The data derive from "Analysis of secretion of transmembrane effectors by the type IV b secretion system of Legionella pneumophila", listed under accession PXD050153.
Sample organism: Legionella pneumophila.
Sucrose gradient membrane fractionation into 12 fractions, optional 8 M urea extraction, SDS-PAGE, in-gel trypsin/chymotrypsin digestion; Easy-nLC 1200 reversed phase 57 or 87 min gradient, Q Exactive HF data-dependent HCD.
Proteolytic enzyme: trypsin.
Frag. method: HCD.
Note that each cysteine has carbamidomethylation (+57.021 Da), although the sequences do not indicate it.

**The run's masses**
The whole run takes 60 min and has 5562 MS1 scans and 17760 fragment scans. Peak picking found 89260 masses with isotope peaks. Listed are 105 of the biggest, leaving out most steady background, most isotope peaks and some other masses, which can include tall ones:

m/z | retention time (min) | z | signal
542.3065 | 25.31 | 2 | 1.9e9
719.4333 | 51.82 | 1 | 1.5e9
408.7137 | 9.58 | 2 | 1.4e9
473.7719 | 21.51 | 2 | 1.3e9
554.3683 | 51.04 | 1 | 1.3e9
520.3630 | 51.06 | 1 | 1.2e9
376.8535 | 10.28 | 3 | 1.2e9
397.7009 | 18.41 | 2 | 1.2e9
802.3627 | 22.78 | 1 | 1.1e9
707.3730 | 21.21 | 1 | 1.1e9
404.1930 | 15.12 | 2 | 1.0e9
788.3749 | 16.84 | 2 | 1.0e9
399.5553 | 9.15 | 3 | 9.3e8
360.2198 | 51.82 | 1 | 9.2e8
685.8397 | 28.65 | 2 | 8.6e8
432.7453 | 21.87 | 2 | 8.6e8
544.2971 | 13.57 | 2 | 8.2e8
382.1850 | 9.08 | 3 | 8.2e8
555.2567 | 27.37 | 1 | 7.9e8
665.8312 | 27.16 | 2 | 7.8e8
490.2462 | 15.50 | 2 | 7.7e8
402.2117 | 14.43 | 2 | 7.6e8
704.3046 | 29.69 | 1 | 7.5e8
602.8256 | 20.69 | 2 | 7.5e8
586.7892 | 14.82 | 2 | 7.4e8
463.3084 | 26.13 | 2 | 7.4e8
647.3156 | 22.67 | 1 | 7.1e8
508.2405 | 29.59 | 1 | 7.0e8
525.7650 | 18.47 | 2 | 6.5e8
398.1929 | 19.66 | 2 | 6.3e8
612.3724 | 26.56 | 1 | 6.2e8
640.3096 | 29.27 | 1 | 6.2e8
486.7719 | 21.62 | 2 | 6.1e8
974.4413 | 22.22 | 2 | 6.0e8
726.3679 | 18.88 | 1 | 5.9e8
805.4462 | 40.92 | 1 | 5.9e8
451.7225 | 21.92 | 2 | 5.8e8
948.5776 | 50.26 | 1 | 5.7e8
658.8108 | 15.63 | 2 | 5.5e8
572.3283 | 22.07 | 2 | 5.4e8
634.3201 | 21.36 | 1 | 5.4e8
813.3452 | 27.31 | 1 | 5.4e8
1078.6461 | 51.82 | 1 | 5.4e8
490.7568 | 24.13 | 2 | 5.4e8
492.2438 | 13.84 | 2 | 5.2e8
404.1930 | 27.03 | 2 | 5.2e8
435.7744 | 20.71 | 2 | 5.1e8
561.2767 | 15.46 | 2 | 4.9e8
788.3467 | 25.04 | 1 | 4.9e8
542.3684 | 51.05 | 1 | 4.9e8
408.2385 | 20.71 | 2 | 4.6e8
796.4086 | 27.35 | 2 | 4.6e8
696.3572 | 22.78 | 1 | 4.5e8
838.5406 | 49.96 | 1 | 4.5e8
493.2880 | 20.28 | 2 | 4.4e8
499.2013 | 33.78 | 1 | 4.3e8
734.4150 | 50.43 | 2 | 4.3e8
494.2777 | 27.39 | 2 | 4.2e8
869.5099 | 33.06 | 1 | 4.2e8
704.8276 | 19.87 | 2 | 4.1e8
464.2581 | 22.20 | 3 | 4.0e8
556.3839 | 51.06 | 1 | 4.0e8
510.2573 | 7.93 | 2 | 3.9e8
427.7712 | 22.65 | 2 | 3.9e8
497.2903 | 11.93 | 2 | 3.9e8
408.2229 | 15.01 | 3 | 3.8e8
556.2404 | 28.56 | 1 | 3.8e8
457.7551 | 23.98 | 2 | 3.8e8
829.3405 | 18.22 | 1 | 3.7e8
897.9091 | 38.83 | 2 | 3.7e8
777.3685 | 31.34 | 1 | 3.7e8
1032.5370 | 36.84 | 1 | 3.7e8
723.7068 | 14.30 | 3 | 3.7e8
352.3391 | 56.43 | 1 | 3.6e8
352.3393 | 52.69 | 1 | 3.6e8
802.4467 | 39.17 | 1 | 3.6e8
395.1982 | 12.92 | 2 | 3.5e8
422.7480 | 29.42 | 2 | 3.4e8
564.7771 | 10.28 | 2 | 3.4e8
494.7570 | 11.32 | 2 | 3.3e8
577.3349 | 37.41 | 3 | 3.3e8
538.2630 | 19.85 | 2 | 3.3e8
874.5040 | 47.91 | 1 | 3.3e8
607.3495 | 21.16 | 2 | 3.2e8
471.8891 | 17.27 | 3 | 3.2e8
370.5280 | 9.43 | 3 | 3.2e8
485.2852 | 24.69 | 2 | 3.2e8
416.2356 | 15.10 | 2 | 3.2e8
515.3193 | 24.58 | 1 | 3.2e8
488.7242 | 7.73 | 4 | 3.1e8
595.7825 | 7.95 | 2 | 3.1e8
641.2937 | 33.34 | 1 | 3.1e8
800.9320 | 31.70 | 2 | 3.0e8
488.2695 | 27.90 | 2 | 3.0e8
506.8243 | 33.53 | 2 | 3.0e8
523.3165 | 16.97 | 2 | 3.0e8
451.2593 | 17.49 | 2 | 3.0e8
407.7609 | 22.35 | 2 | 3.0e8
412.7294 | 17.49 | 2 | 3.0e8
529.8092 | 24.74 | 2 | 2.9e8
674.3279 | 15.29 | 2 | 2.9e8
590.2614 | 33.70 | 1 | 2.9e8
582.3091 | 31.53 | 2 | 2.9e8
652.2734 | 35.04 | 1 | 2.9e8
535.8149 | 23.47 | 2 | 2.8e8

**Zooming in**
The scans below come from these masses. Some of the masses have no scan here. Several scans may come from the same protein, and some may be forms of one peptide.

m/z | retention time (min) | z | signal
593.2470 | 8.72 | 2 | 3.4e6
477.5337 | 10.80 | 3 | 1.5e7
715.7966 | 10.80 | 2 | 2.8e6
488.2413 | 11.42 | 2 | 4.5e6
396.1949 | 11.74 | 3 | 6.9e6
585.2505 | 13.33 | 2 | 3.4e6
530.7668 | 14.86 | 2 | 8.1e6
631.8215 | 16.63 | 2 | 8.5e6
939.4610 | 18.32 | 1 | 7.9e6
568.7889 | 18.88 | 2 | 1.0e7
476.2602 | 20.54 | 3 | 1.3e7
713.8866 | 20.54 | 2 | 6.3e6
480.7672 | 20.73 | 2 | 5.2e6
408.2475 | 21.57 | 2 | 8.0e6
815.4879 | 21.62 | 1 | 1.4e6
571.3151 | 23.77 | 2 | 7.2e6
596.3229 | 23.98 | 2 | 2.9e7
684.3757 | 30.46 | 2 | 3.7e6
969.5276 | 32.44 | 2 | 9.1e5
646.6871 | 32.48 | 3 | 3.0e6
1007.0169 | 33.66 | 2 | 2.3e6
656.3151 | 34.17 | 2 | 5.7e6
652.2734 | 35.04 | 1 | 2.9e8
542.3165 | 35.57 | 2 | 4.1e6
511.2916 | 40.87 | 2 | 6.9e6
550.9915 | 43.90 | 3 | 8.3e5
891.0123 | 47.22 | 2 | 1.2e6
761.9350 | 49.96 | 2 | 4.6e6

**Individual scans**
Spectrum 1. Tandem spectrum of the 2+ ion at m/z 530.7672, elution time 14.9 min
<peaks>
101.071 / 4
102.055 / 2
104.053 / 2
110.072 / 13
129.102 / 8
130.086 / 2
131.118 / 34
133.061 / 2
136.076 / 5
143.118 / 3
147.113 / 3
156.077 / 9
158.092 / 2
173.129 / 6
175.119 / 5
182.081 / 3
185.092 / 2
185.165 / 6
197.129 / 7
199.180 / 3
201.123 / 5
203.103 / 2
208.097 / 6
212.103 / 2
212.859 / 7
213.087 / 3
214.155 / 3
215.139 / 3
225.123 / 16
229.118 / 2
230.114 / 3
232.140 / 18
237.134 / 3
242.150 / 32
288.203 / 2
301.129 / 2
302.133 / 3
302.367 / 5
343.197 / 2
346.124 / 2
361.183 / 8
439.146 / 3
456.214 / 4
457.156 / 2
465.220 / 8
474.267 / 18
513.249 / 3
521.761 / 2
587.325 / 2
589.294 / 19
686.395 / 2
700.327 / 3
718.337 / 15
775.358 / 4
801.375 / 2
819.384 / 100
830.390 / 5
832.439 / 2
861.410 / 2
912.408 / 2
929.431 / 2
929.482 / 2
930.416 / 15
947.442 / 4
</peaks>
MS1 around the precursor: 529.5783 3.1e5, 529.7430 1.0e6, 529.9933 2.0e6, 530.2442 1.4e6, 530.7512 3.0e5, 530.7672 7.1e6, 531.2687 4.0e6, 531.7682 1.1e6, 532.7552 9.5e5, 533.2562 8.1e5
Shortlist:
  LQTEDLEGR [secure]
From: Shikimate kinase (aroK, Q5ZX01)
Matched peaks: 175.119 = y(1) | 232.140 = y(2) | 361.183 = y(3) | 474.267 = y(4) | 589.294 = y(5) | 718.337 = y(6) | 819.384 = y(7) | 947.442 = y(8) | 242.150 = b(2) | 343.197 = b(3) | 158.092 = y(1)-NH3 | 700.327 = y(6)-H2O | 801.375 = y(7)-H2O | 929.431 = y(8)-H2O | 930.416 = y(8)-NH3 | 465.220 = y(8)-H2O²⁺ | 225.123 = b(2)-NH3 | 214.155 = a(2) | 521.761 = precursor-H2O²⁺ | 201.123 = int(DL-CO) | 212.103 = int(QT-H2O) | 229.118 = int(DL) | 230.114 = int(QT) | 346.124 = int(TED) | 101.071 = imm Q | 102.055 = imm E

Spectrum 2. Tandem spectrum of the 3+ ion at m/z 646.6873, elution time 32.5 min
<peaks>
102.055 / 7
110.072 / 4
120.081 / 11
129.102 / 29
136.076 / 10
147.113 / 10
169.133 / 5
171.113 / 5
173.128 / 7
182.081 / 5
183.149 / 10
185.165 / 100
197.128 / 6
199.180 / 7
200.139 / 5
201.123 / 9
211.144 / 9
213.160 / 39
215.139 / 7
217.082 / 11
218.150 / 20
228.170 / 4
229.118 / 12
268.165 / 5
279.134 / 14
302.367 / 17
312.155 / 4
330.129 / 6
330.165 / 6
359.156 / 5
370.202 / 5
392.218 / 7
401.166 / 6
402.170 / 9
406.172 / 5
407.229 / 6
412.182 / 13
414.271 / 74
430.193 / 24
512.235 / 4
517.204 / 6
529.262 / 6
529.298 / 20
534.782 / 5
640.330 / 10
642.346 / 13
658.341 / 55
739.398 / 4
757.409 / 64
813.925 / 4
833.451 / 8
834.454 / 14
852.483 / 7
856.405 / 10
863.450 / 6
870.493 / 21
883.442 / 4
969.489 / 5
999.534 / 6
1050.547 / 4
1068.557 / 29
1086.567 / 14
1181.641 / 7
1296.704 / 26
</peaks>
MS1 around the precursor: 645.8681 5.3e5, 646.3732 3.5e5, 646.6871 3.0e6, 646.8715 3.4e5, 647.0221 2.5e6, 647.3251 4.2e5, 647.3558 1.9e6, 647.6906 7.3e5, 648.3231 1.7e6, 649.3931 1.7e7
Shortlist:
  IVDDKAPISELVEDPVAK [secure]
From: Bifunctional protein PutA (putA, Q5ZUU6)
Matched peaks: 147.113 = y(1) | 218.150 = y(2) | 414.271 = y(4) | 529.298 = y(5) | 658.341 = y(6) | 757.409 = y(7) | 870.493 = y(8) | 999.534 = y(9) | 1086.567 = y(10) | 1296.704 = y(12) | 863.450 = y(16)²⁺ | 213.160 = b(2) | 642.346 = b(6) | 739.398 = b(7) | 370.202 = b(7)²⁺ | 852.483 = b(8) | 1068.557 = b(10) | 534.782 = b(10)²⁺ | 1181.641 = b(11) | 129.102 = y(1)-H2O | 200.139 = y(2)-H2O | 201.123 = y(2)-NH3 | 640.330 = y(6)-H2O | 1050.547 = b(10)-H2O | 185.165 = a(2) | 169.133 = int(PV-CO) | 171.113 = int(VA) | 183.149 = int(PI-CO) | 197.128 = int(PV) | 211.144 = int(PI) | 217.082 = int(SE) | 229.118 = int(VE) | 268.165 = int(PVA) | 312.155 = int(DPV) | 330.129 = int(VDD) | 330.165 = int(ISE) | 359.156 = int(DDK) | 430.193 = int(DDKA) | 102.055 = imm E

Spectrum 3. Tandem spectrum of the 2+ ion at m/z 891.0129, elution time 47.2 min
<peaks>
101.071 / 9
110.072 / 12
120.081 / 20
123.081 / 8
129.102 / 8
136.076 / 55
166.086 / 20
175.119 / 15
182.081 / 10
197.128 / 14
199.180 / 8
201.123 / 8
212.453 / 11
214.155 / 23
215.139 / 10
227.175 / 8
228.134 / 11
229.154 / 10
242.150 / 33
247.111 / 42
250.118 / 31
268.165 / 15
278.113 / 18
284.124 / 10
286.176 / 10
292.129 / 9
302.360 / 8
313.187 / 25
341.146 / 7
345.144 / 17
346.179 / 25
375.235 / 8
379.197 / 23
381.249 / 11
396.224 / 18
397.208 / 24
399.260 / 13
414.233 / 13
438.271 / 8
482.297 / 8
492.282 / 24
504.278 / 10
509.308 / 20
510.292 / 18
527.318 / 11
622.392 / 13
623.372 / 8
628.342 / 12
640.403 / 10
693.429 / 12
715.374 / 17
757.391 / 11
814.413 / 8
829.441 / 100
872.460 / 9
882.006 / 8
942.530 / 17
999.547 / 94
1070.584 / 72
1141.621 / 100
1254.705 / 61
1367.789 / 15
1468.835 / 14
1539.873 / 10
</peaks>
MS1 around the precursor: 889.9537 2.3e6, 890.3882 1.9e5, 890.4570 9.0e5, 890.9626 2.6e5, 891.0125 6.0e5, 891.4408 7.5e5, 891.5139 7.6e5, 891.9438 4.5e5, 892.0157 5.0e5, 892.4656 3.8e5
Shortlist:
  QLATLLAAGIPVEESLR [secure]
From: General secretion pathway protein F (gspF, A0AAN5T9X2)
Matched peaks: 175.119 = y(1) | 375.235 = y(3) | 504.278 = y(4) | 829.441 = y(7) | 942.530 = y(8) | 999.547 = y(9) | 1070.584 = y(10) | 1141.621 = y(11) | 1254.705 = y(12) | 1367.789 = y(13) | 1468.835 = y(14) | 1539.873 = y(15) | 242.150 = b(2) | 313.187 = b(3) | 414.233 = b(4) | 527.318 = b(5) | 640.403 = b(6) | 396.224 = b(4)-H2O | 397.208 = b(4)-NH3 | 509.308 = b(5)-H2O | 510.292 = b(5)-NH3 | 622.392 = b(6)-H2O | 623.372 = b(6)-NH3 | 693.429 = b(7)-H2O | 101.071 = a(1) | 214.155 = a(2) | 882.006 = precursor-H2O²⁺ | 197.128 = int(PV) | 199.180 = int(LL-CO) | 201.123 = int(SL) | 215.139 = int(TL) | 227.175 = int(LL) | 268.165 = int(GIP) | 286.176 = int(LAT) | 399.260 = int(LATL)

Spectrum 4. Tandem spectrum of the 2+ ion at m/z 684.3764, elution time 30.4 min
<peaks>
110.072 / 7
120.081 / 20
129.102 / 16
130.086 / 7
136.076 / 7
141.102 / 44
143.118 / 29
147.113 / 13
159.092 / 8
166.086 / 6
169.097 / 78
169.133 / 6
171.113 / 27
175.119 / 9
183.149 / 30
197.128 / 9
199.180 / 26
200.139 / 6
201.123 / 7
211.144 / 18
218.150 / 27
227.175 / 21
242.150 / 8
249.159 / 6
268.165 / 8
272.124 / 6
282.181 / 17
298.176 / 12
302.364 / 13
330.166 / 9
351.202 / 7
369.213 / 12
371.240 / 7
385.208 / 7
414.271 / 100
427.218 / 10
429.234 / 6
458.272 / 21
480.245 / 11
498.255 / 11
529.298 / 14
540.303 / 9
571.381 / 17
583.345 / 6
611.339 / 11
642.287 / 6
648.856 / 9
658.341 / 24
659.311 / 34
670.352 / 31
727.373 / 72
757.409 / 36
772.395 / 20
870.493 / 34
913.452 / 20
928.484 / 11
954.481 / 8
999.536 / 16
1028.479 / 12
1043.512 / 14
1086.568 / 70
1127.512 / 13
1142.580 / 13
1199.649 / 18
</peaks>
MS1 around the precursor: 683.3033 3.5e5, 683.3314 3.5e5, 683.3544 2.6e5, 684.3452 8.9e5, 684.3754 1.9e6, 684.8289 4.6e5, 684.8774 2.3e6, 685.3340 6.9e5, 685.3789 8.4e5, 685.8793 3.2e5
Compared with scan 2, the neutral mass is about 570.30 Da lighter. The peaks in common include that scan's y(2), y(4), y(5), y(6), y(7), y(8), y(9) and y(10). Moved by the same mass: scan 2's b(7) to 169.097 (b(2) here), b(8) to 282.181 (b(3) here), b(10) to 498.255 (b(5) here), b(11) to 611.339 (b(6) here).
Shortlist:
  APISELVEDPVAK [secure]
From: Bifunctional protein PutA (putA, Q5ZUU6)
Matched peaks: 147.113 = y(1) | 218.150 = y(2) | 414.271 = y(4) | 529.298 = y(5) | 658.341 = y(6) | 757.409 = y(7) | 870.493 = y(8) | 999.536 = y(9) | 1086.568 = y(10) | 1199.649 = y(11) | 648.856 = y(12)²⁺ | 169.097 = b(2) | 282.181 = b(3) | 369.213 = b(4) | 498.255 = b(5) | 611.339 = b(6) | 954.481 = b(9) | 129.102 = y(1)-H2O | 130.086 = y(1)-NH3 | 200.139 = y(2)-H2O | 201.123 = y(2)-NH3 | 351.202 = b(4)-H2O | 480.245 = b(5)-H2O | 141.102 = a(2) | 583.345 = a(6) | 143.118 = int(VA-CO) | 169.133 = int(PV-CO) | 171.113 = int(VA) | 183.149 = int(PI-CO) | 197.128 = int(PV) | 211.144 = int(PI) | 268.165 = int(PVA) | 298.176 = int(PIS) | 330.166 = int(ISE) | 427.218 = int(PISE) | 429.234 = int(SELV) | 540.303 = int(PISEL)

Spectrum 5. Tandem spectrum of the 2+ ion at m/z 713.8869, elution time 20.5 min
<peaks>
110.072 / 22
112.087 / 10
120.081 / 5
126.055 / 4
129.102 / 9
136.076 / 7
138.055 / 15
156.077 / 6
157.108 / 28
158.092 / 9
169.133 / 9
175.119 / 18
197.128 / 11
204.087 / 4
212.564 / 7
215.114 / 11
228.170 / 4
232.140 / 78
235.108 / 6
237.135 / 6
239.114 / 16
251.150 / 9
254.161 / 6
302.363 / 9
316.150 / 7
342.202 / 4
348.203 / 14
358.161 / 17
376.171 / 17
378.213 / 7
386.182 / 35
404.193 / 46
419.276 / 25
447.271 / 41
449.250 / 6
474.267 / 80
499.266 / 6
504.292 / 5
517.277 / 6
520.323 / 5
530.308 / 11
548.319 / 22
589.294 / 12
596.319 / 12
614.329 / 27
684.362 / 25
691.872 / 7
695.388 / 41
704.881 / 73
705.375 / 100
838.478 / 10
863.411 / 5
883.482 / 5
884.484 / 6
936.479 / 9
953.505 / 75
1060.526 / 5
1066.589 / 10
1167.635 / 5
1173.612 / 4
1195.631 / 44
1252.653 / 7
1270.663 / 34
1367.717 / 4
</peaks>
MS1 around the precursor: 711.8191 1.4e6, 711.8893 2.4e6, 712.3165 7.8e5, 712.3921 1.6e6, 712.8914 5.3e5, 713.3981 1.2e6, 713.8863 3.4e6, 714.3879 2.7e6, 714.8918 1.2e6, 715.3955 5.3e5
Against scan 1, this peptide measures about 366.24 Da heavier. Recurring here: scan 1's y(1), y(2), y(4) and y(5).
Shortlist:
  RPLLQTEDLEGR [secure]
From: Shikimate kinase (aroK, Q5ZX01)
Matched peaks: 175.119 = y(1) | 232.140 = y(2) | 474.267 = y(4) | 589.294 = y(5) | 1060.526 = y(9) | 1173.612 = y(10) | 1270.663 = y(11) | 254.161 = b(2) | 838.478 = b(7) | 953.505 = b(8) | 1066.589 = b(9) | 1195.631 = b(10) | 1252.653 = b(11) | 157.108 = y(1)-H2O | 158.092 = y(1)-NH3 | 215.114 = y(2)-NH3 | 237.135 = b(2)-NH3 | 936.479 = b(8)-NH3 | 1167.635 = a(10) | 704.881 = precursor-H2O²⁺ | 705.375 = precursor-NH3²⁺ | 358.161 = int(EDL) | 112.087 = imm R-NH3

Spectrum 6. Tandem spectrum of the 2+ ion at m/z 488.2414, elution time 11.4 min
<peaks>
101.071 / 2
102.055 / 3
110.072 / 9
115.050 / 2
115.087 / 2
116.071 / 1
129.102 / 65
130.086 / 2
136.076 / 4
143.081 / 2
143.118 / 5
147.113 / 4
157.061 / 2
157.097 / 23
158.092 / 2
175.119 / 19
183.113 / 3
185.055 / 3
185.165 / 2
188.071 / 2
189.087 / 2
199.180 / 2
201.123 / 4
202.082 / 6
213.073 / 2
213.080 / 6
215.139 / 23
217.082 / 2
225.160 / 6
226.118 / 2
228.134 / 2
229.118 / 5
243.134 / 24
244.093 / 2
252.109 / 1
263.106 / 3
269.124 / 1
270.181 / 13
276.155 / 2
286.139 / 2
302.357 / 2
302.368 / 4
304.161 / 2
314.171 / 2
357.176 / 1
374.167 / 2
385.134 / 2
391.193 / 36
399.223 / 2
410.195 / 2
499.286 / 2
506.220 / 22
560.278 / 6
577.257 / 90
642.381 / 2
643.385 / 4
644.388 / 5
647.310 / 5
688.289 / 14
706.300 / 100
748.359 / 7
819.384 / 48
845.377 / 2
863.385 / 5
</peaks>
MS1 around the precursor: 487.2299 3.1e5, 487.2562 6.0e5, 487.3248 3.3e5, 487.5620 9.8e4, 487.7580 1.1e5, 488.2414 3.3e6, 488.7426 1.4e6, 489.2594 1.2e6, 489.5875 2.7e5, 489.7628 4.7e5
Shortlist:
  GVIEADSER [secure]
From: General secretion pathway protein F (gspF, A0AAN5T9X2)
Matched peaks: 175.119 = y(1) | 304.161 = y(2) | 391.193 = y(3) | 506.220 = y(4) | 577.257 = y(5) | 706.300 = y(6) | 819.384 = y(7) | 410.195 = y(7)²⁺ | 157.097 = b(2) | 270.181 = b(3) | 399.223 = b(4) | 158.092 = y(1)-NH3 | 374.167 = y(3)-NH3 | 688.289 = y(6)-H2O | 129.102 = a(2) | 189.087 = int(SE-CO) | 215.139 = int(IE-CO) | 217.082 = int(SE) | 243.134 = int(IE) | 314.171 = int(IEA) | 102.055 = imm E

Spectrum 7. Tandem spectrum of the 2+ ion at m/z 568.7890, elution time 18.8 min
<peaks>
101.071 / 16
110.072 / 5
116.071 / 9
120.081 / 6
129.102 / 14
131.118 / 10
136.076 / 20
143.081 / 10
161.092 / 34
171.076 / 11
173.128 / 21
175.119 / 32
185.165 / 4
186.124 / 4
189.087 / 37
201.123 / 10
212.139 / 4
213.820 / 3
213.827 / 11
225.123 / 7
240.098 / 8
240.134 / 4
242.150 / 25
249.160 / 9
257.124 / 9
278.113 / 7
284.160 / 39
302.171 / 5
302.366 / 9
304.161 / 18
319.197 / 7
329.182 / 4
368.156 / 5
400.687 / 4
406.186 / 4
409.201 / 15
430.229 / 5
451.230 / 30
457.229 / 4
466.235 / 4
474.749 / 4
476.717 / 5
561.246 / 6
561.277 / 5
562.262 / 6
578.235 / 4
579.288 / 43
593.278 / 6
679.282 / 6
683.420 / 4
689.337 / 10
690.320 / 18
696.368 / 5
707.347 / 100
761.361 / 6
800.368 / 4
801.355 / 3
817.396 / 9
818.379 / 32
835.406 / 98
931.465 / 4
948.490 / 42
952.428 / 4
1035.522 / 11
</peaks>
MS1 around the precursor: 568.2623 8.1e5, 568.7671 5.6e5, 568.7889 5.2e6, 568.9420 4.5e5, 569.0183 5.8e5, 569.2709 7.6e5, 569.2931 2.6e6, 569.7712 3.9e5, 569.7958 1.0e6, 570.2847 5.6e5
Shortlist:
  TSLQQQFER [secure]
From: Shikimate kinase (aroK, Q5ZX01)
Matched peaks: 175.119 = y(1) | 304.161 = y(2) | 451.230 = y(3) | 579.288 = y(4) | 707.347 = y(5) | 835.406 = y(6) | 948.490 = y(7) | 474.749 = y(7)²⁺ | 1035.522 = y(8) | 189.087 = b(2) | 302.171 = b(3) | 430.229 = b(4) | 561.277 = y(4)-H2O | 562.262 = y(4)-NH3 | 689.337 = y(5)-H2O | 690.320 = y(5)-NH3 | 817.396 = y(6)-H2O | 818.379 = y(6)-NH3 | 409.201 = y(6)-H2O²⁺ | 931.465 = y(7)-NH3 | 466.235 = y(7)-NH3²⁺ | 171.076 = b(2)-H2O | 284.160 = b(3)-H2O | 161.092 = a(2) | 173.128 = int(SL-CO) | 201.123 = int(SL) | 242.150 = int(LQ) | 257.124 = int(QQ) | 329.182 = int(SLQ) | 101.071 = imm Q | 120.081 = imm F

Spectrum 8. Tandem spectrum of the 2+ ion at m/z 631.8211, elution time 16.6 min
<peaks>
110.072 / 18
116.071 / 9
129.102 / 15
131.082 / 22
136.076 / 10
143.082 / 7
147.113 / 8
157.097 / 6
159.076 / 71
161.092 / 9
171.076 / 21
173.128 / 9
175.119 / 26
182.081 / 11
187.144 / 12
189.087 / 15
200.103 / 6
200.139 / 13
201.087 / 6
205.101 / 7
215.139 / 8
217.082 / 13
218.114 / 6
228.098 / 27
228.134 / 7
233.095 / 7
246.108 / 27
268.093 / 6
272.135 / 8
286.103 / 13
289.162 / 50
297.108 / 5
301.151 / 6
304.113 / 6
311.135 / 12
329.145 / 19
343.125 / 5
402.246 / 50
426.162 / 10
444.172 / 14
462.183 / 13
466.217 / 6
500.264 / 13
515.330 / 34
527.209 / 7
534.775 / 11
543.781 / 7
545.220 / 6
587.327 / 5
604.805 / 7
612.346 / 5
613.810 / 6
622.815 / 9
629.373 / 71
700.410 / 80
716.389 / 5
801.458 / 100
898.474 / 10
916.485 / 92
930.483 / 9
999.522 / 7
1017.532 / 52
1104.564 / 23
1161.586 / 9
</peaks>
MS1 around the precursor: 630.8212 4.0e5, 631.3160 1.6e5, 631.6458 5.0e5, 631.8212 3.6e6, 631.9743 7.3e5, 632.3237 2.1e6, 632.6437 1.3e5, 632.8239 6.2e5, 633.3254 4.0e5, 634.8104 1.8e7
Shortlist:
  TGSTDTANLINR [secure]
From: Bifunctional protein PutA (putA, Q5ZUU6)
Matched peaks: 175.119 = y(1) | 289.162 = y(2) | 402.246 = y(3) | 515.330 = y(4) | 629.373 = y(5) | 700.410 = y(6) | 801.458 = y(7) | 916.485 = y(8) | 1017.532 = y(9) | 1104.564 = y(10) | 1161.586 = y(11) | 159.076 = b(2) | 246.108 = b(3) | 462.183 = b(5) | 272.135 = y(2)-NH3 | 612.346 = y(5)-NH3 | 898.474 = y(8)-H2O | 999.522 = y(9)-H2O | 500.264 = y(9)-H2O²⁺ | 543.781 = y(10)-H2O²⁺ | 228.098 = b(3)-H2O | 329.145 = b(4)-H2O | 444.172 = b(5)-H2O | 545.220 = b(6)-H2O | 131.082 = a(2) | 218.114 = a(3) | 622.815 = precursor-H2O²⁺ | 161.092 = int(ST-CO) | 171.076 = int(ST-H2O) | 189.087 = int(ST) | 200.139 = int(NL-CO) | 217.082 = int(TD) | 228.134 = int(NL) | 286.103 = int(STD-H2O) | 304.113 = int(STD)

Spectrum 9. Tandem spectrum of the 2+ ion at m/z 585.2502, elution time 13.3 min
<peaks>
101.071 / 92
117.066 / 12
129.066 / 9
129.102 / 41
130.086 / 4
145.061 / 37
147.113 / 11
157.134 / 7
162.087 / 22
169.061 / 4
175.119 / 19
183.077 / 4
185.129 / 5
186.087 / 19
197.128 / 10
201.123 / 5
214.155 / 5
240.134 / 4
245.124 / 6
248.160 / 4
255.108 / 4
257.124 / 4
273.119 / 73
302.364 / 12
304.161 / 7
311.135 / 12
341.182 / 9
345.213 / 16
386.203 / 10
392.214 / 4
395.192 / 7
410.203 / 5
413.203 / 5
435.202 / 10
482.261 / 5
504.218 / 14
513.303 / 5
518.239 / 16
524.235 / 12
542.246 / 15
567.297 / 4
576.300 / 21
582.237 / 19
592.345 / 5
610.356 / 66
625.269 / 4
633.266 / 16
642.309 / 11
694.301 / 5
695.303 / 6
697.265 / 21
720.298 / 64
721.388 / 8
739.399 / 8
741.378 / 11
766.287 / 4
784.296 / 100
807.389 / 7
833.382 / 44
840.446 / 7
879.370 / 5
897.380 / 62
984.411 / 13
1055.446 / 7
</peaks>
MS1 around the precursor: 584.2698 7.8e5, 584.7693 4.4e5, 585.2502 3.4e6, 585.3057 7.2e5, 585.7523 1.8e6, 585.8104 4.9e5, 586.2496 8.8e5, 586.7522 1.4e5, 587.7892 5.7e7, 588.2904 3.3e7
Shortlist:
  SGQLSDM(ox)MER [probable]
  SGQLSDMM(ox)ER [outside chance]
The peaks do not settle the modification site.
From: General secretion pathway protein F (gspF, A0AAN5T9X2)
Matched peaks (best match): 175.119 = y(1) | 304.161 = y(2) | 435.202 = y(3) | 582.237 = y(4) | 697.265 = y(5) | 784.296 = y(6) | 897.380 = y(7) | 145.061 = b(2) | 273.119 = b(3) | 386.203 = b(4) | 518.239 = y(4)-CH4SO | 633.266 = y(5)-CH4SO | 720.298 = y(6)-CH4SO | 766.287 = y(6)-H2O | 833.382 = y(7)-CH4SO | 879.370 = y(7)-H2O | 504.218 = y(8)-H2O²⁺ | 255.108 = b(3)-H2O | 117.066 = a(2) | 245.124 = a(3) | 101.071 = imm Q

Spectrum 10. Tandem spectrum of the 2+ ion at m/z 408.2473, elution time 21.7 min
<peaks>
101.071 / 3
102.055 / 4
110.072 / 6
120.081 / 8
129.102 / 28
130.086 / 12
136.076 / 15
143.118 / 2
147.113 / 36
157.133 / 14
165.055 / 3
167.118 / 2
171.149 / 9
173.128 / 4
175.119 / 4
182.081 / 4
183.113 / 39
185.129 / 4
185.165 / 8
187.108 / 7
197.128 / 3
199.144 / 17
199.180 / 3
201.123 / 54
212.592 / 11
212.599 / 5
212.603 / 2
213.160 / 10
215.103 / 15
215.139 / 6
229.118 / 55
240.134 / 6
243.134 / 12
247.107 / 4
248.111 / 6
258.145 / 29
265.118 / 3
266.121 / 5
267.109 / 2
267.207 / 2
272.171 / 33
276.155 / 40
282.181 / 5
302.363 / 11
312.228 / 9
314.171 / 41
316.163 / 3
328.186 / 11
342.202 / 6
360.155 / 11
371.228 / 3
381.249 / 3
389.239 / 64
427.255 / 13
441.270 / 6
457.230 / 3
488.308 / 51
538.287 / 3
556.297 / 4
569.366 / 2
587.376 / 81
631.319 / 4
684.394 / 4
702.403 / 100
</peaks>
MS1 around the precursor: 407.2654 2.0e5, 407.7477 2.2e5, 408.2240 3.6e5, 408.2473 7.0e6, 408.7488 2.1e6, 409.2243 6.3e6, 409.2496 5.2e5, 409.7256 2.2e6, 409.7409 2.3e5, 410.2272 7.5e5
Shortlist:
  LDVVLEK [secure]
From: General secretion pathway protein F (gspF, A0AAN5T9X2)
Matched peaks: 147.113 = y(1) | 276.155 = y(2) | 389.239 = y(3) | 488.308 = y(4) | 587.376 = y(5) | 702.403 = y(6) | 229.118 = b(2) | 328.186 = b(3) | 427.255 = b(4) | 129.102 = y(1)-H2O | 130.086 = y(1)-NH3 | 258.145 = y(2)-H2O | 371.228 = y(3)-H2O | 569.366 = y(5)-H2O | 684.394 = y(6)-H2O | 201.123 = a(2) | 171.149 = int(VV-CO) | 185.165 = int(VL-CO) | 187.108 = int(DV-CO) | 199.144 = int(VV) | 213.160 = int(VL) | 215.103 = int(DV) | 215.139 = int(LE-CO) | 243.134 = int(LE) | 312.228 = int(VVL) | 314.171 = int(DVV) | 342.202 = int(VLE) | 441.270 = int(VVLE) | 102.055 = imm E

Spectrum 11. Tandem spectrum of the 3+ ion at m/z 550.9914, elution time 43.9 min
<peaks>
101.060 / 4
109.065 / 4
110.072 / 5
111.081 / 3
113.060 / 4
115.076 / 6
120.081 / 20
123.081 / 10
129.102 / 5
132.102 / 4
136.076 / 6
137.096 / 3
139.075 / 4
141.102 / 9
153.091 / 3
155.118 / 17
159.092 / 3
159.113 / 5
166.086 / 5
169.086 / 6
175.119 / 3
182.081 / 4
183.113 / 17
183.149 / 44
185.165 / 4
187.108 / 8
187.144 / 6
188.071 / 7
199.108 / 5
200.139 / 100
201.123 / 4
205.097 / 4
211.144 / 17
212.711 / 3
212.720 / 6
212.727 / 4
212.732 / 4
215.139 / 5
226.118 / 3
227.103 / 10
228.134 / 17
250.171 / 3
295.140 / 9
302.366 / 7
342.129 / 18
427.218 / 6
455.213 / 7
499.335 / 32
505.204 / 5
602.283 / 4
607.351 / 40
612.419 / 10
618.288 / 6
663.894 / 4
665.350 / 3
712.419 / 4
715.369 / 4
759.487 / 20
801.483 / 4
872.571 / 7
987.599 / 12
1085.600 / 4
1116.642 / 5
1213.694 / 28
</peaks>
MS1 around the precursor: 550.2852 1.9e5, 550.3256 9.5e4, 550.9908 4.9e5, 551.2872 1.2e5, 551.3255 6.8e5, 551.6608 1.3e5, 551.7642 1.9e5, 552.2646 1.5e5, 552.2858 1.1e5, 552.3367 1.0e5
Shortlist:
  NIPLPEDIFLPVRK [secure]
From: Bifunctional protein PutA (putA, Q5ZUU6)
Matched peaks: 499.335 = y(4) | 250.171 = y(4)²⁺ | 612.419 = y(5) | 759.487 = y(6) | 872.571 = y(7) | 987.599 = y(8) | 1116.642 = y(9) | 1213.694 = y(10) | 607.351 = y(10)²⁺ | 663.894 = y(11)²⁺ | 712.419 = y(12)²⁺ | 228.134 = b(2) | 129.102 = y(1)-H2O | 200.139 = a(2) | 183.149 = int(IP-CO) | 199.108 = int(PE-CO) | 211.144 = int(IP) | 227.103 = int(PE) | 342.129 = int(PED) | 455.213 = int(LPED) | 602.283 = int(PEDIF) | 665.350 = int(PLPEDI) | 715.369 = int(PEDIFL) | 120.081 = imm F

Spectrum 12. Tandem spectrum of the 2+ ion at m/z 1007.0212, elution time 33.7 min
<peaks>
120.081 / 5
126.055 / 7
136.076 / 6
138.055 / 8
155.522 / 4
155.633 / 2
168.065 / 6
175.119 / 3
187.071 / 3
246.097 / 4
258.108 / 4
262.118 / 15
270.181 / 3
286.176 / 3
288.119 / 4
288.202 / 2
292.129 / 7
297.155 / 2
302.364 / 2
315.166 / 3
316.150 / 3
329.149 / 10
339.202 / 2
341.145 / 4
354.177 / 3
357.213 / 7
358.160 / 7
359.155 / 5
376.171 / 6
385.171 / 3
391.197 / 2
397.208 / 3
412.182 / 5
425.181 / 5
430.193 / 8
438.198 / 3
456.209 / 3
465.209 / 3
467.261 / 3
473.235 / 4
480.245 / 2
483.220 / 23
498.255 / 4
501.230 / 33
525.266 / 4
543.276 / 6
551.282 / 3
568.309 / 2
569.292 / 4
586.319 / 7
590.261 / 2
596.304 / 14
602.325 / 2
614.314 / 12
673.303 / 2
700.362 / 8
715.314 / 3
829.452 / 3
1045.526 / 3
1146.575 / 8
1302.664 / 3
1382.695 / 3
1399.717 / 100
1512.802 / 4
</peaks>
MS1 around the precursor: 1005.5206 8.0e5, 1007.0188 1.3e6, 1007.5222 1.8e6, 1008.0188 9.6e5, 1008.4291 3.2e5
Shortlist:
  AAGETAIPGVTSENLANEIR [secure]
From: UDP-N-acetylmuramate--L-alanine ligase (murC, Q5ZSA5)
Matched peaks: 175.119 = y(1) | 288.202 = y(2) | 602.325 = y(5) | 829.452 = y(7) | 1045.526 = y(9) | 1146.575 = y(10) | 1302.664 = y(12) | 1399.717 = y(13) | 700.362 = y(13)²⁺ | 1512.802 = y(14) | 329.149 = b(4) | 430.193 = b(5) | 501.230 = b(6) | 614.314 = b(7) | 1382.695 = y(13)-NH3 | 412.182 = b(5)-H2O | 483.220 = b(6)-H2O | 596.304 = b(7)-H2O | 473.235 = a(6) | 586.319 = a(7) | 187.071 = int(GE) | 258.108 = int(AGE) | 286.176 = int(TAI) | 288.119 = int(GET) | 339.202 = int(AIPG) | 359.155 = int(AGET)

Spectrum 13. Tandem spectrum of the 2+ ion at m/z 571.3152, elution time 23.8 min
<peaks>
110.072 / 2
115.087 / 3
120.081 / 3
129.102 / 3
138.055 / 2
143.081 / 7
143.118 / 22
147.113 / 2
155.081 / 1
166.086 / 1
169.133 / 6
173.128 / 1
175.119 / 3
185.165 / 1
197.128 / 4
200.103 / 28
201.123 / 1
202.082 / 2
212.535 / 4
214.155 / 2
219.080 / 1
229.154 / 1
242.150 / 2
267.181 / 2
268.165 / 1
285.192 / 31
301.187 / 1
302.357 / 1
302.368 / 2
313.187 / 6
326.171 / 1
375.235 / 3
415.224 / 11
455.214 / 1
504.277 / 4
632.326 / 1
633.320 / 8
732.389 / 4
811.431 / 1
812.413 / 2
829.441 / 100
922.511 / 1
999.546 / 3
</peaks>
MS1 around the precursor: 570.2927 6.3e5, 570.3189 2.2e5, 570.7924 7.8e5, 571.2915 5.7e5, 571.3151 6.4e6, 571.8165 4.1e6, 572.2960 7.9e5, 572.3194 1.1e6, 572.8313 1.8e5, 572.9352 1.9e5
Against scan 3, the neutral mass is about 639.40 Da lighter. The peaks in common include scan 3's y(1), y(3), y(4), y(7) and y(9).
Shortlist:
  AAGIPVEESLR [secure]
From: General secretion pathway protein F (gspF, A0AAN5T9X2)
Matched peaks: 175.119 = y(1) | 375.235 = y(3) | 504.277 = y(4) | 633.320 = y(5) | 732.389 = y(6) | 829.441 = y(7) | 415.224 = y(7)²⁺ | 999.546 = y(9) | 143.081 = b(2) | 200.103 = b(3) | 313.187 = b(4) | 811.431 = y(7)-H2O | 812.413 = y(7)-NH3 | 115.087 = a(2) | 285.192 = a(4) | 169.133 = int(PV-CO) | 173.128 = int(SL-CO) | 197.128 = int(PV) | 201.123 = int(SL) | 242.150 = int(AGI) | 268.165 = int(GIP) | 326.171 = int(PVE) | 455.214 = int(PVEE)

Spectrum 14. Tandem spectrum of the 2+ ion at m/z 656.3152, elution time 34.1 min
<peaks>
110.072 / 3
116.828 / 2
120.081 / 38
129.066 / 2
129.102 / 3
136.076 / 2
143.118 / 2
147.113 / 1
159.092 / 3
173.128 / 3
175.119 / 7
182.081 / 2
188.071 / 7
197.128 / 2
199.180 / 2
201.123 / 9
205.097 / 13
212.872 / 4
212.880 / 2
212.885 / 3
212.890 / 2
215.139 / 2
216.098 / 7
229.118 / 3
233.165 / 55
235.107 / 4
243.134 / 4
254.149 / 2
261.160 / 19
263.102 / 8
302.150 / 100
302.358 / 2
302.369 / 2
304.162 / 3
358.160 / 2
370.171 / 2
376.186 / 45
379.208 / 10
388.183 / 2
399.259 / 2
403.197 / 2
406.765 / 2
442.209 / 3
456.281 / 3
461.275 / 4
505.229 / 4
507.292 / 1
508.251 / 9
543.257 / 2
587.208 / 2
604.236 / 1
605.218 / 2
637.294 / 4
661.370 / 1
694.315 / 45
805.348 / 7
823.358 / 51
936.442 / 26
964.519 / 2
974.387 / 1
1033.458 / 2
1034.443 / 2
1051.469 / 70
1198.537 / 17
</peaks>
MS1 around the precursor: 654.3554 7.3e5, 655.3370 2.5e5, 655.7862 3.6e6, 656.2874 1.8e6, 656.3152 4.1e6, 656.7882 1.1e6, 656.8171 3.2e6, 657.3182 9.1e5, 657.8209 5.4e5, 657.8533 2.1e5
Shortlist:
  IFDIEGEEGFR [secure]
From: Shikimate kinase (aroK, Q5ZX01)
Matched peaks: 175.119 = y(1) | 379.208 = y(3) | 508.251 = y(4) | 637.294 = y(5) | 694.315 = y(6) | 823.358 = y(7) | 936.442 = y(8) | 1051.469 = y(9) | 1198.537 = y(10) | 261.160 = b(2) | 376.186 = b(3) | 805.348 = y(7)-H2O | 1033.458 = y(9)-H2O | 1034.443 = y(9)-NH3 | 233.165 = a(2) | 201.123 = int(DI-CO) | 205.097 = int(GF) | 215.139 = int(IE-CO) | 229.118 = int(DI) | 235.107 = int(FD-CO) | 243.134 = int(IE) | 263.102 = int(FD) | 358.160 = int(DIE) | 505.229 = int(FDIE) | 120.081 = imm F

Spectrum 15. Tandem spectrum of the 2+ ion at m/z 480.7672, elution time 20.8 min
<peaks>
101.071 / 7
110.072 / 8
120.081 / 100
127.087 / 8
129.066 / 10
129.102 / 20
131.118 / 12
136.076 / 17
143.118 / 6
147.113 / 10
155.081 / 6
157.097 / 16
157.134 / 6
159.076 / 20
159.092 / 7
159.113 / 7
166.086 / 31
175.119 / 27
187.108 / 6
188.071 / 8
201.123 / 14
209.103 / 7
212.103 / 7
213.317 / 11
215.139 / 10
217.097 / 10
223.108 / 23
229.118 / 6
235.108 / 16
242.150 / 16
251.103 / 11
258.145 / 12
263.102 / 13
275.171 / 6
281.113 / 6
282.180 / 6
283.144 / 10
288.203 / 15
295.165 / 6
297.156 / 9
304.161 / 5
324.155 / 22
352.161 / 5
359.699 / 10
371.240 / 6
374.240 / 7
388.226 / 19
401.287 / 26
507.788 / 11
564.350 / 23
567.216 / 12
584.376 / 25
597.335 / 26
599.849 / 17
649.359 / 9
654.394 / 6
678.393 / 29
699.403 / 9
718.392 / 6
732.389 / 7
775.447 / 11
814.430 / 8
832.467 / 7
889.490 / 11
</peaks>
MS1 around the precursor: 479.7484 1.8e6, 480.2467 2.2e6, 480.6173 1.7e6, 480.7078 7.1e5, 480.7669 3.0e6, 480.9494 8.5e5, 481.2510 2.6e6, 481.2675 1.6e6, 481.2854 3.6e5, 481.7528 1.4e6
Shortlist:
  AGGPNYLIR [secure]
From: Bifunctional protein PutA (putA, Q5ZUU6)
Matched peaks: 175.119 = y(1) | 288.203 = y(2) | 401.287 = y(3) | 564.350 = y(4) | 678.393 = y(5) | 775.447 = y(6) | 388.226 = y(6)²⁺ | 832.467 = y(7) | 889.490 = y(8) | 129.066 = b(2) | 101.071 = a(2) | 212.103 = int(GGP) | 136.076 = imm Y

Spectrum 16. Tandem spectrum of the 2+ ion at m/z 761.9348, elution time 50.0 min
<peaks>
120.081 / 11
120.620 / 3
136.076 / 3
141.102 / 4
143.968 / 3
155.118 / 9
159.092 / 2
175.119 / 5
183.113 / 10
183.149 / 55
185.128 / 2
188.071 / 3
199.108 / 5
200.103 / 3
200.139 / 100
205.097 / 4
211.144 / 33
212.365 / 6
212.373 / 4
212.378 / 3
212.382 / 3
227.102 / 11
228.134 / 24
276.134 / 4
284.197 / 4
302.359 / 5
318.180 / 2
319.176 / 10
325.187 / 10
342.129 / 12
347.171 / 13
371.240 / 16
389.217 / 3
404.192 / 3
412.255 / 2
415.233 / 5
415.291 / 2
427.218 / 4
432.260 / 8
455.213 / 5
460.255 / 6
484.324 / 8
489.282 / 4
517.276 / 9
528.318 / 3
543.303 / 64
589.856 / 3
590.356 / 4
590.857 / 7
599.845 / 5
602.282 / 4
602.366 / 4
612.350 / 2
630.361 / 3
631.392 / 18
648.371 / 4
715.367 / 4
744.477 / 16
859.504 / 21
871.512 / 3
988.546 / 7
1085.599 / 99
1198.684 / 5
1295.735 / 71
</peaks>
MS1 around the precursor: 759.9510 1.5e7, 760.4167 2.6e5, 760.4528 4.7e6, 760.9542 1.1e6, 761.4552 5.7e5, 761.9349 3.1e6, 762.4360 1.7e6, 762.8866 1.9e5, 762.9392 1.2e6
Against scan 11, the neutral mass is about 128.10 Da lighter. Shared peaks include scan 11's b(2). Moved by the same mass: scan 11's y(4) to 371.240 (y(3) here), y(5) to 484.324 (y(4) here), y(6) to 631.392 (y(5) here), y(7) to 744.477 (y(6) here), y(8) to 859.504 (y(7) here).
Shortlist:
  NIPLPEDIFLPVR [secure]
From: Bifunctional protein PutA (putA, Q5ZUU6)
Matched peaks: 175.119 = y(1) | 371.240 = y(3) | 484.324 = y(4) | 631.392 = y(5) | 744.477 = y(6) | 859.504 = y(7) | 988.546 = y(8) | 1085.599 = y(9) | 543.303 = y(9)²⁺ | 1198.684 = y(10) | 599.845 = y(10)²⁺ | 1295.735 = y(11) | 648.371 = y(11)²⁺ | 228.134 = b(2) | 325.187 = b(3) | 200.139 = a(2) | 183.149 = int(IP-CO) | 199.108 = int(PE-CO) | 211.144 = int(IP) | 227.102 = int(PE) | 342.129 = int(PED) | 455.213 = int(LPED) | 602.282 = int(PEDIF) | 715.367 = int(PEDIFL) | 120.081 = imm F

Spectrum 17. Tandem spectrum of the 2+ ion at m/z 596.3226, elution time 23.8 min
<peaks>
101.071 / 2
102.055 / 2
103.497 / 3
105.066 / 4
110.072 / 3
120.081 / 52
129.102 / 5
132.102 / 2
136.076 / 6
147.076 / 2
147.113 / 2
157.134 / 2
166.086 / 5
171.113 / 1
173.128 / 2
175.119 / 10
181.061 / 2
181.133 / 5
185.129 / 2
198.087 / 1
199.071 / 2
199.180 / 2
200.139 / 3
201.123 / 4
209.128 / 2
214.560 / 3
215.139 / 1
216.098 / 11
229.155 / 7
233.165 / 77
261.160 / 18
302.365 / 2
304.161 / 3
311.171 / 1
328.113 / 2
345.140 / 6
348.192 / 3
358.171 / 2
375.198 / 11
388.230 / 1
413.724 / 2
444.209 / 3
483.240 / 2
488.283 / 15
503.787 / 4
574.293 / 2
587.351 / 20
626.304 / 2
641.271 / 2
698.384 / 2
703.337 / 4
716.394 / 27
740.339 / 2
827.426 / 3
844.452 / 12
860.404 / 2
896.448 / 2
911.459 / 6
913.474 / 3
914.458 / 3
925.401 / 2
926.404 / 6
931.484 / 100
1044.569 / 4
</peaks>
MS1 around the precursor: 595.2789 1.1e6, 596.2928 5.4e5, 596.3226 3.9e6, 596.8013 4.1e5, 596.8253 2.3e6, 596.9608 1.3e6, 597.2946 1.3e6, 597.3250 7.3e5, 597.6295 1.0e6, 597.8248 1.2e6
Shortlist:
  FISQEVIAER [secure]
From: GH3 auxin-responsive promoter family protein (NCTC12000_02371, A0A378K755)
Matched peaks: 175.119 = y(1) | 304.161 = y(2) | 375.198 = y(3) | 488.283 = y(4) | 587.351 = y(5) | 716.394 = y(6) | 844.452 = y(7) | 931.484 = y(8) | 1044.569 = y(9) | 261.160 = b(2) | 348.192 = b(3) | 358.171 = y(3)-NH3 | 698.384 = y(6)-H2O | 827.426 = y(7)-NH3 | 413.724 = y(7)-H2O²⁺ | 913.474 = y(8)-H2O | 914.458 = y(8)-NH3 | 233.165 = a(2) | 157.134 = int(IA-CO) | 173.128 = int(IS-CO) | 185.129 = int(IA) | 198.087 = int(SQ-H2O) | 201.123 = int(IS) | 216.098 = int(SQ) | 345.140 = int(SQE) | 444.209 = int(SQEV) | 101.071 = imm Q | 102.055 = imm E | 120.081 = imm F

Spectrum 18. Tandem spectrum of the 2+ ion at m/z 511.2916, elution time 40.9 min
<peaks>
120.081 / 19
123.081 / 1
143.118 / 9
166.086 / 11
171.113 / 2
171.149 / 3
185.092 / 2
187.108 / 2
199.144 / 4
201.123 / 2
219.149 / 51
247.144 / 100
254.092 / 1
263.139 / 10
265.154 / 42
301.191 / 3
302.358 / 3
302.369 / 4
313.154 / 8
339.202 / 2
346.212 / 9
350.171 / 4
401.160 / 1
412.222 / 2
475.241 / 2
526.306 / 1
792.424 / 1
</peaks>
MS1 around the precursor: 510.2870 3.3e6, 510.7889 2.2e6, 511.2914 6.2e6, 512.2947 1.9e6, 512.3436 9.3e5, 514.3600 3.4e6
Shortlist: no reliable match

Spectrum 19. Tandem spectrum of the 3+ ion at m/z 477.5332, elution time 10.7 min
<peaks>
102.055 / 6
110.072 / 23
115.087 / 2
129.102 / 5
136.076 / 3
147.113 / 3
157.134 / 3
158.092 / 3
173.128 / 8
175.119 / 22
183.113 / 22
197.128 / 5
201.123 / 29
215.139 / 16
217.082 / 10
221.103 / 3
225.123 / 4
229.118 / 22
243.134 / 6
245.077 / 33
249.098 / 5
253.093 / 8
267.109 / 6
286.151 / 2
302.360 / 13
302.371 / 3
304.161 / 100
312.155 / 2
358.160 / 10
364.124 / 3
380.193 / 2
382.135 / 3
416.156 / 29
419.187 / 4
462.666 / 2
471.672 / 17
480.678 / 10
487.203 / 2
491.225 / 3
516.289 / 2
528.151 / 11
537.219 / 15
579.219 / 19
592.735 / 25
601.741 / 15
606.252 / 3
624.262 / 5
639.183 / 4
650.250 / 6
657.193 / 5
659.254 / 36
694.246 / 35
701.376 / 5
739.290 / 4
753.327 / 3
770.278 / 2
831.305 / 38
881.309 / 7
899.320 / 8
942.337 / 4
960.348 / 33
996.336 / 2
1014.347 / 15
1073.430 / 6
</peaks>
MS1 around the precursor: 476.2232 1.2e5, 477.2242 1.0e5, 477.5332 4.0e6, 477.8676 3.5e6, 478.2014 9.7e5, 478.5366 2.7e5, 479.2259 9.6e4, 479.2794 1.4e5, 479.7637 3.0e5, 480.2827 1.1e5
Shortlist:
  LDEIEHDCDER [secure]
From: Putative phosphate transport regulator (NCTC12000_00718, A0A129EV21)
Matched peaks: 175.119 = y(1) | 304.161 = y(2) | 419.187 = y(3) | 579.219 = y(4) | 694.246 = y(5) | 831.305 = y(6) | 416.156 = y(6)²⁺ | 960.348 = y(7) | 480.678 = y(7)²⁺ | 1073.430 = y(8) | 537.219 = y(8)²⁺ | 601.741 = y(9)²⁺ | 659.254 = y(10)²⁺ | 229.118 = b(2) | 358.160 = b(3) | 158.092 = y(1)-NH3 | 286.151 = y(2)-H2O | 942.337 = y(7)-H2O | 471.672 = y(7)-H2O²⁺ | 592.735 = y(9)-H2O²⁺ | 650.250 = y(10)-H2O²⁺ | 201.123 = a(2) | 215.139 = int(EI-CO) | 217.082 = int(DE-CO) | 225.123 = int(EI-H2O) | 243.134 = int(EI) | 245.077 = int(DE) | 249.098 = int(EH-H2O) | 253.093 = int(HD) | 267.109 = int(EH) | 364.124 = int(EHD-H2O) | 380.193 = int(IEH) | 382.135 = int(EHD) | 487.203 = int(DEIE) | 528.151 = int(HDCD) | 102.055 = imm E | 110.072 = imm H

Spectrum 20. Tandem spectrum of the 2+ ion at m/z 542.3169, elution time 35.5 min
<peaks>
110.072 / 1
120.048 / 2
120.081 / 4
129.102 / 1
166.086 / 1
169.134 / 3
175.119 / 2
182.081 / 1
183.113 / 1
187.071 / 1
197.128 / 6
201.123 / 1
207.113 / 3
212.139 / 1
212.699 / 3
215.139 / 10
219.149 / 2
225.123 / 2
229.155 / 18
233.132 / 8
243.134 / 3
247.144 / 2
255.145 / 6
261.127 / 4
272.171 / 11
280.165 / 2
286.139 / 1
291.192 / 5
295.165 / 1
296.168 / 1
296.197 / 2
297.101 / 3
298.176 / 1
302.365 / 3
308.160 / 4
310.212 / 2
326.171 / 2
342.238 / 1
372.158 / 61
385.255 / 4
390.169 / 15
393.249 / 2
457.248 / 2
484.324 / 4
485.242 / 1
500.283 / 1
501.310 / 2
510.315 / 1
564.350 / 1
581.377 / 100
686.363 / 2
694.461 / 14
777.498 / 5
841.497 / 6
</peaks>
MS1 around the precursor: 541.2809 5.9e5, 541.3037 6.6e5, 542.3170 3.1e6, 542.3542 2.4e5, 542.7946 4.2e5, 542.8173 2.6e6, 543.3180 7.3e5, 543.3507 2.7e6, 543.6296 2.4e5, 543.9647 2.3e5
Shortlist:
  ELM(ox)IPVIPR [secure]
From: UDP-N-acetylmuramate--L-alanine ligase (murC, Q5ZSA5)
Matched peaks: 175.119 = y(1) | 272.171 = y(2) | 385.255 = y(3) | 484.324 = y(4) | 581.377 = y(5) | 291.192 = y(5)²⁺ | 694.461 = y(6) | 841.497 = y(7) | 243.134 = b(2) | 390.169 = b(3) | 255.145 = y(2)-NH3 | 564.350 = y(5)-NH3 | 777.498 = y(7)-CH4SO | 225.123 = b(2)-H2O | 326.171 = b(3)-CH4SO | 372.158 = b(3)-H2O | 485.242 = b(4)-H2O | 215.139 = a(2) | 510.315 = precursor-CH4SO²⁺ | 169.134 = int(PV-CO) | 197.128 = int(PV) | 233.132 = int(LM(ox)-CO) | 261.127 = int(LM(ox)) | 310.212 = int(IPV) | 457.248 = int(M(ox)IPV)

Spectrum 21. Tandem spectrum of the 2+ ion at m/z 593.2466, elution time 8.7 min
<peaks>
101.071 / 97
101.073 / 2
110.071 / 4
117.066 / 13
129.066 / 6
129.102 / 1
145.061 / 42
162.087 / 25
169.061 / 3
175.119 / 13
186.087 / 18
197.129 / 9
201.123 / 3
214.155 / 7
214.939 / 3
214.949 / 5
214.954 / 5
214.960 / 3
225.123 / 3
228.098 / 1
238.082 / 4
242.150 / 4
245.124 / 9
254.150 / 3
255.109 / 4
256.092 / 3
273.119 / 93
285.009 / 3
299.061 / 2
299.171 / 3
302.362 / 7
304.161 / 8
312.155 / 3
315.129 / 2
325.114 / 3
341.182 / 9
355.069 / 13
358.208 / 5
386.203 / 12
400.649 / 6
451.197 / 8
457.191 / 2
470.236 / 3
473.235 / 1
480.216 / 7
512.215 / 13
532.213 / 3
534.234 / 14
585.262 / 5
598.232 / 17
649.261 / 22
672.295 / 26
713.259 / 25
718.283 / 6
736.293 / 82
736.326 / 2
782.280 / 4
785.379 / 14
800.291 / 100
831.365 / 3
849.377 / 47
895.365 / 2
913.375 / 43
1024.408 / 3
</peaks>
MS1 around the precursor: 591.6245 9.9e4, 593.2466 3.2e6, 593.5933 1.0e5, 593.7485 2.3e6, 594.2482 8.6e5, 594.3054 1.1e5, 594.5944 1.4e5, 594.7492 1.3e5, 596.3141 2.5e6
Compared with scan 9, this peptide measures about 15.99 Da heavier. Shared peaks include scan 9's b(2), b(3), b(4), y(1) and y(2). Moved by the same mass: scan 9's y(3) to 451.197, y(4) to 598.232, y(5) to 713.259, y(6) to 800.291, y(7) to 913.375.
Shortlist:
  SGQLSDM(ox)M(ox)ER [secure]
From: General secretion pathway protein F (gspF, A0AAN5T9X2)
Matched peaks: 175.119 = y(1) | 304.161 = y(2) | 451.197 = y(3) | 598.232 = y(4) | 713.259 = y(5) | 800.291 = y(6) | 400.649 = y(6)²⁺ | 913.375 = y(7) | 457.191 = y(7)²⁺ | 145.061 = b(2) | 273.119 = b(3) | 386.203 = b(4) | 473.235 = b(5) | 534.234 = y(4)-CH4SO | 649.261 = y(5)-CH4SO | 736.293 = y(6)-CH4SO | 782.280 = y(6)-H2O | 849.377 = y(7)-CH4SO | 895.365 = y(7)-H2O | 1024.408 = y(8)-NH3 | 512.215 = y(8)-H2O²⁺ | 255.109 = b(3)-H2O | 256.092 = b(3)-NH3 | 117.066 = a(2) | 245.124 = a(3) | 358.208 = a(4) | 186.087 = int(GQ) | 201.123 = int(LS) | 214.155 = int(QL-CO) | 242.150 = int(QL) | 299.171 = int(GQL) | 101.071 = imm Q

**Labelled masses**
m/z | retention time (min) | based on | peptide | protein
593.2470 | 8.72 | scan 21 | SGQLSDM(ox)M(ox)ER | gspF
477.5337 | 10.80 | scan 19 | LDEIEHDCDER | Putative phosphate transport regulator (A0A129EV21)
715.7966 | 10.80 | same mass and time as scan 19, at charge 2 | LDEIEHDCDER | Putative phosphate transport regulator (A0A129EV21)
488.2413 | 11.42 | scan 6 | GVIEADSER | gspF
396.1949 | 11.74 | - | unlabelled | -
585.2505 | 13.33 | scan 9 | SGQLSDM(ox)MER (site uncertain) | gspF
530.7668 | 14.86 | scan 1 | LQTEDLEGR | aroK
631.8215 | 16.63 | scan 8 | TGSTDTANLINR | putA
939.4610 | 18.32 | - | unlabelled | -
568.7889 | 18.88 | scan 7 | TSLQQQFER | aroK
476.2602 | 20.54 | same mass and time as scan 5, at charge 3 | RPLLQTEDLEGR | aroK
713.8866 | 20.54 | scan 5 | RPLLQTEDLEGR | aroK
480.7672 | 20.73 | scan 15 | AGGPNYLIR | putA
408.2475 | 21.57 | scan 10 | LDVVLEK | gspF
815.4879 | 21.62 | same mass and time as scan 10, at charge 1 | LDVVLEK | gspF
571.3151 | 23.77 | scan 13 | AAGIPVEESLR | gspF
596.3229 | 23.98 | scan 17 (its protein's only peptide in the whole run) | FISQEVIAER | GH3 auxin-responsive promoter family protein (A0A378K755) (rests on one peptide)
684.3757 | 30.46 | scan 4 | APISELVEDPVAK | putA
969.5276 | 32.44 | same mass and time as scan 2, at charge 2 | IVDDKAPISELVEDPVAK | putA
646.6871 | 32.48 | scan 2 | IVDDKAPISELVEDPVAK | putA
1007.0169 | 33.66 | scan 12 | AAGETAIPGVTSENLANEIR | murC
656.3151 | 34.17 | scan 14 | IFDIEGEEGFR | aroK
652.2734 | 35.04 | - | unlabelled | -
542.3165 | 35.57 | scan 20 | ELM(ox)IPVIPR | murC
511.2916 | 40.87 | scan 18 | unlabelled | -
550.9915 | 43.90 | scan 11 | NIPLPEDIFLPVRK | putA
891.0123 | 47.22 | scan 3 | QLATLLAAGIPVEESLR | gspF
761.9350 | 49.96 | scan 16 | NIPLPEDIFLPVR | putA

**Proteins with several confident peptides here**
- Scans 1, 5, 7 and 14: 4 peptides of Shikimate kinase (aroK, Q5ZX01). These scans cover residues 52-62, 107-115 and 122-133 of its 175 residues.
- Scans 2, 4, 8, 11, 15 and 16: 6 peptides of Bifunctional protein PutA (putA, Q5ZUU6). These scans cover residues 489-506, 517-530, 781-792 and 1019-1027 of its 1054 residues.
- Scans 3, 6, 9, 10, 13 and 21: 5 peptides of General secretion pathway protein F (gspF, A0AAN5T9X2). These scans cover residues 18-26, 68-84, 140-146 and 339-348 of its 399 residues.
- Scans 12 and 20: 2 peptides of UDP-N-acetylmuramate--L-alanine ligase (murC, Q5ZSA5). These scans cover residues 96-104 and 403-422 of its 469 residues.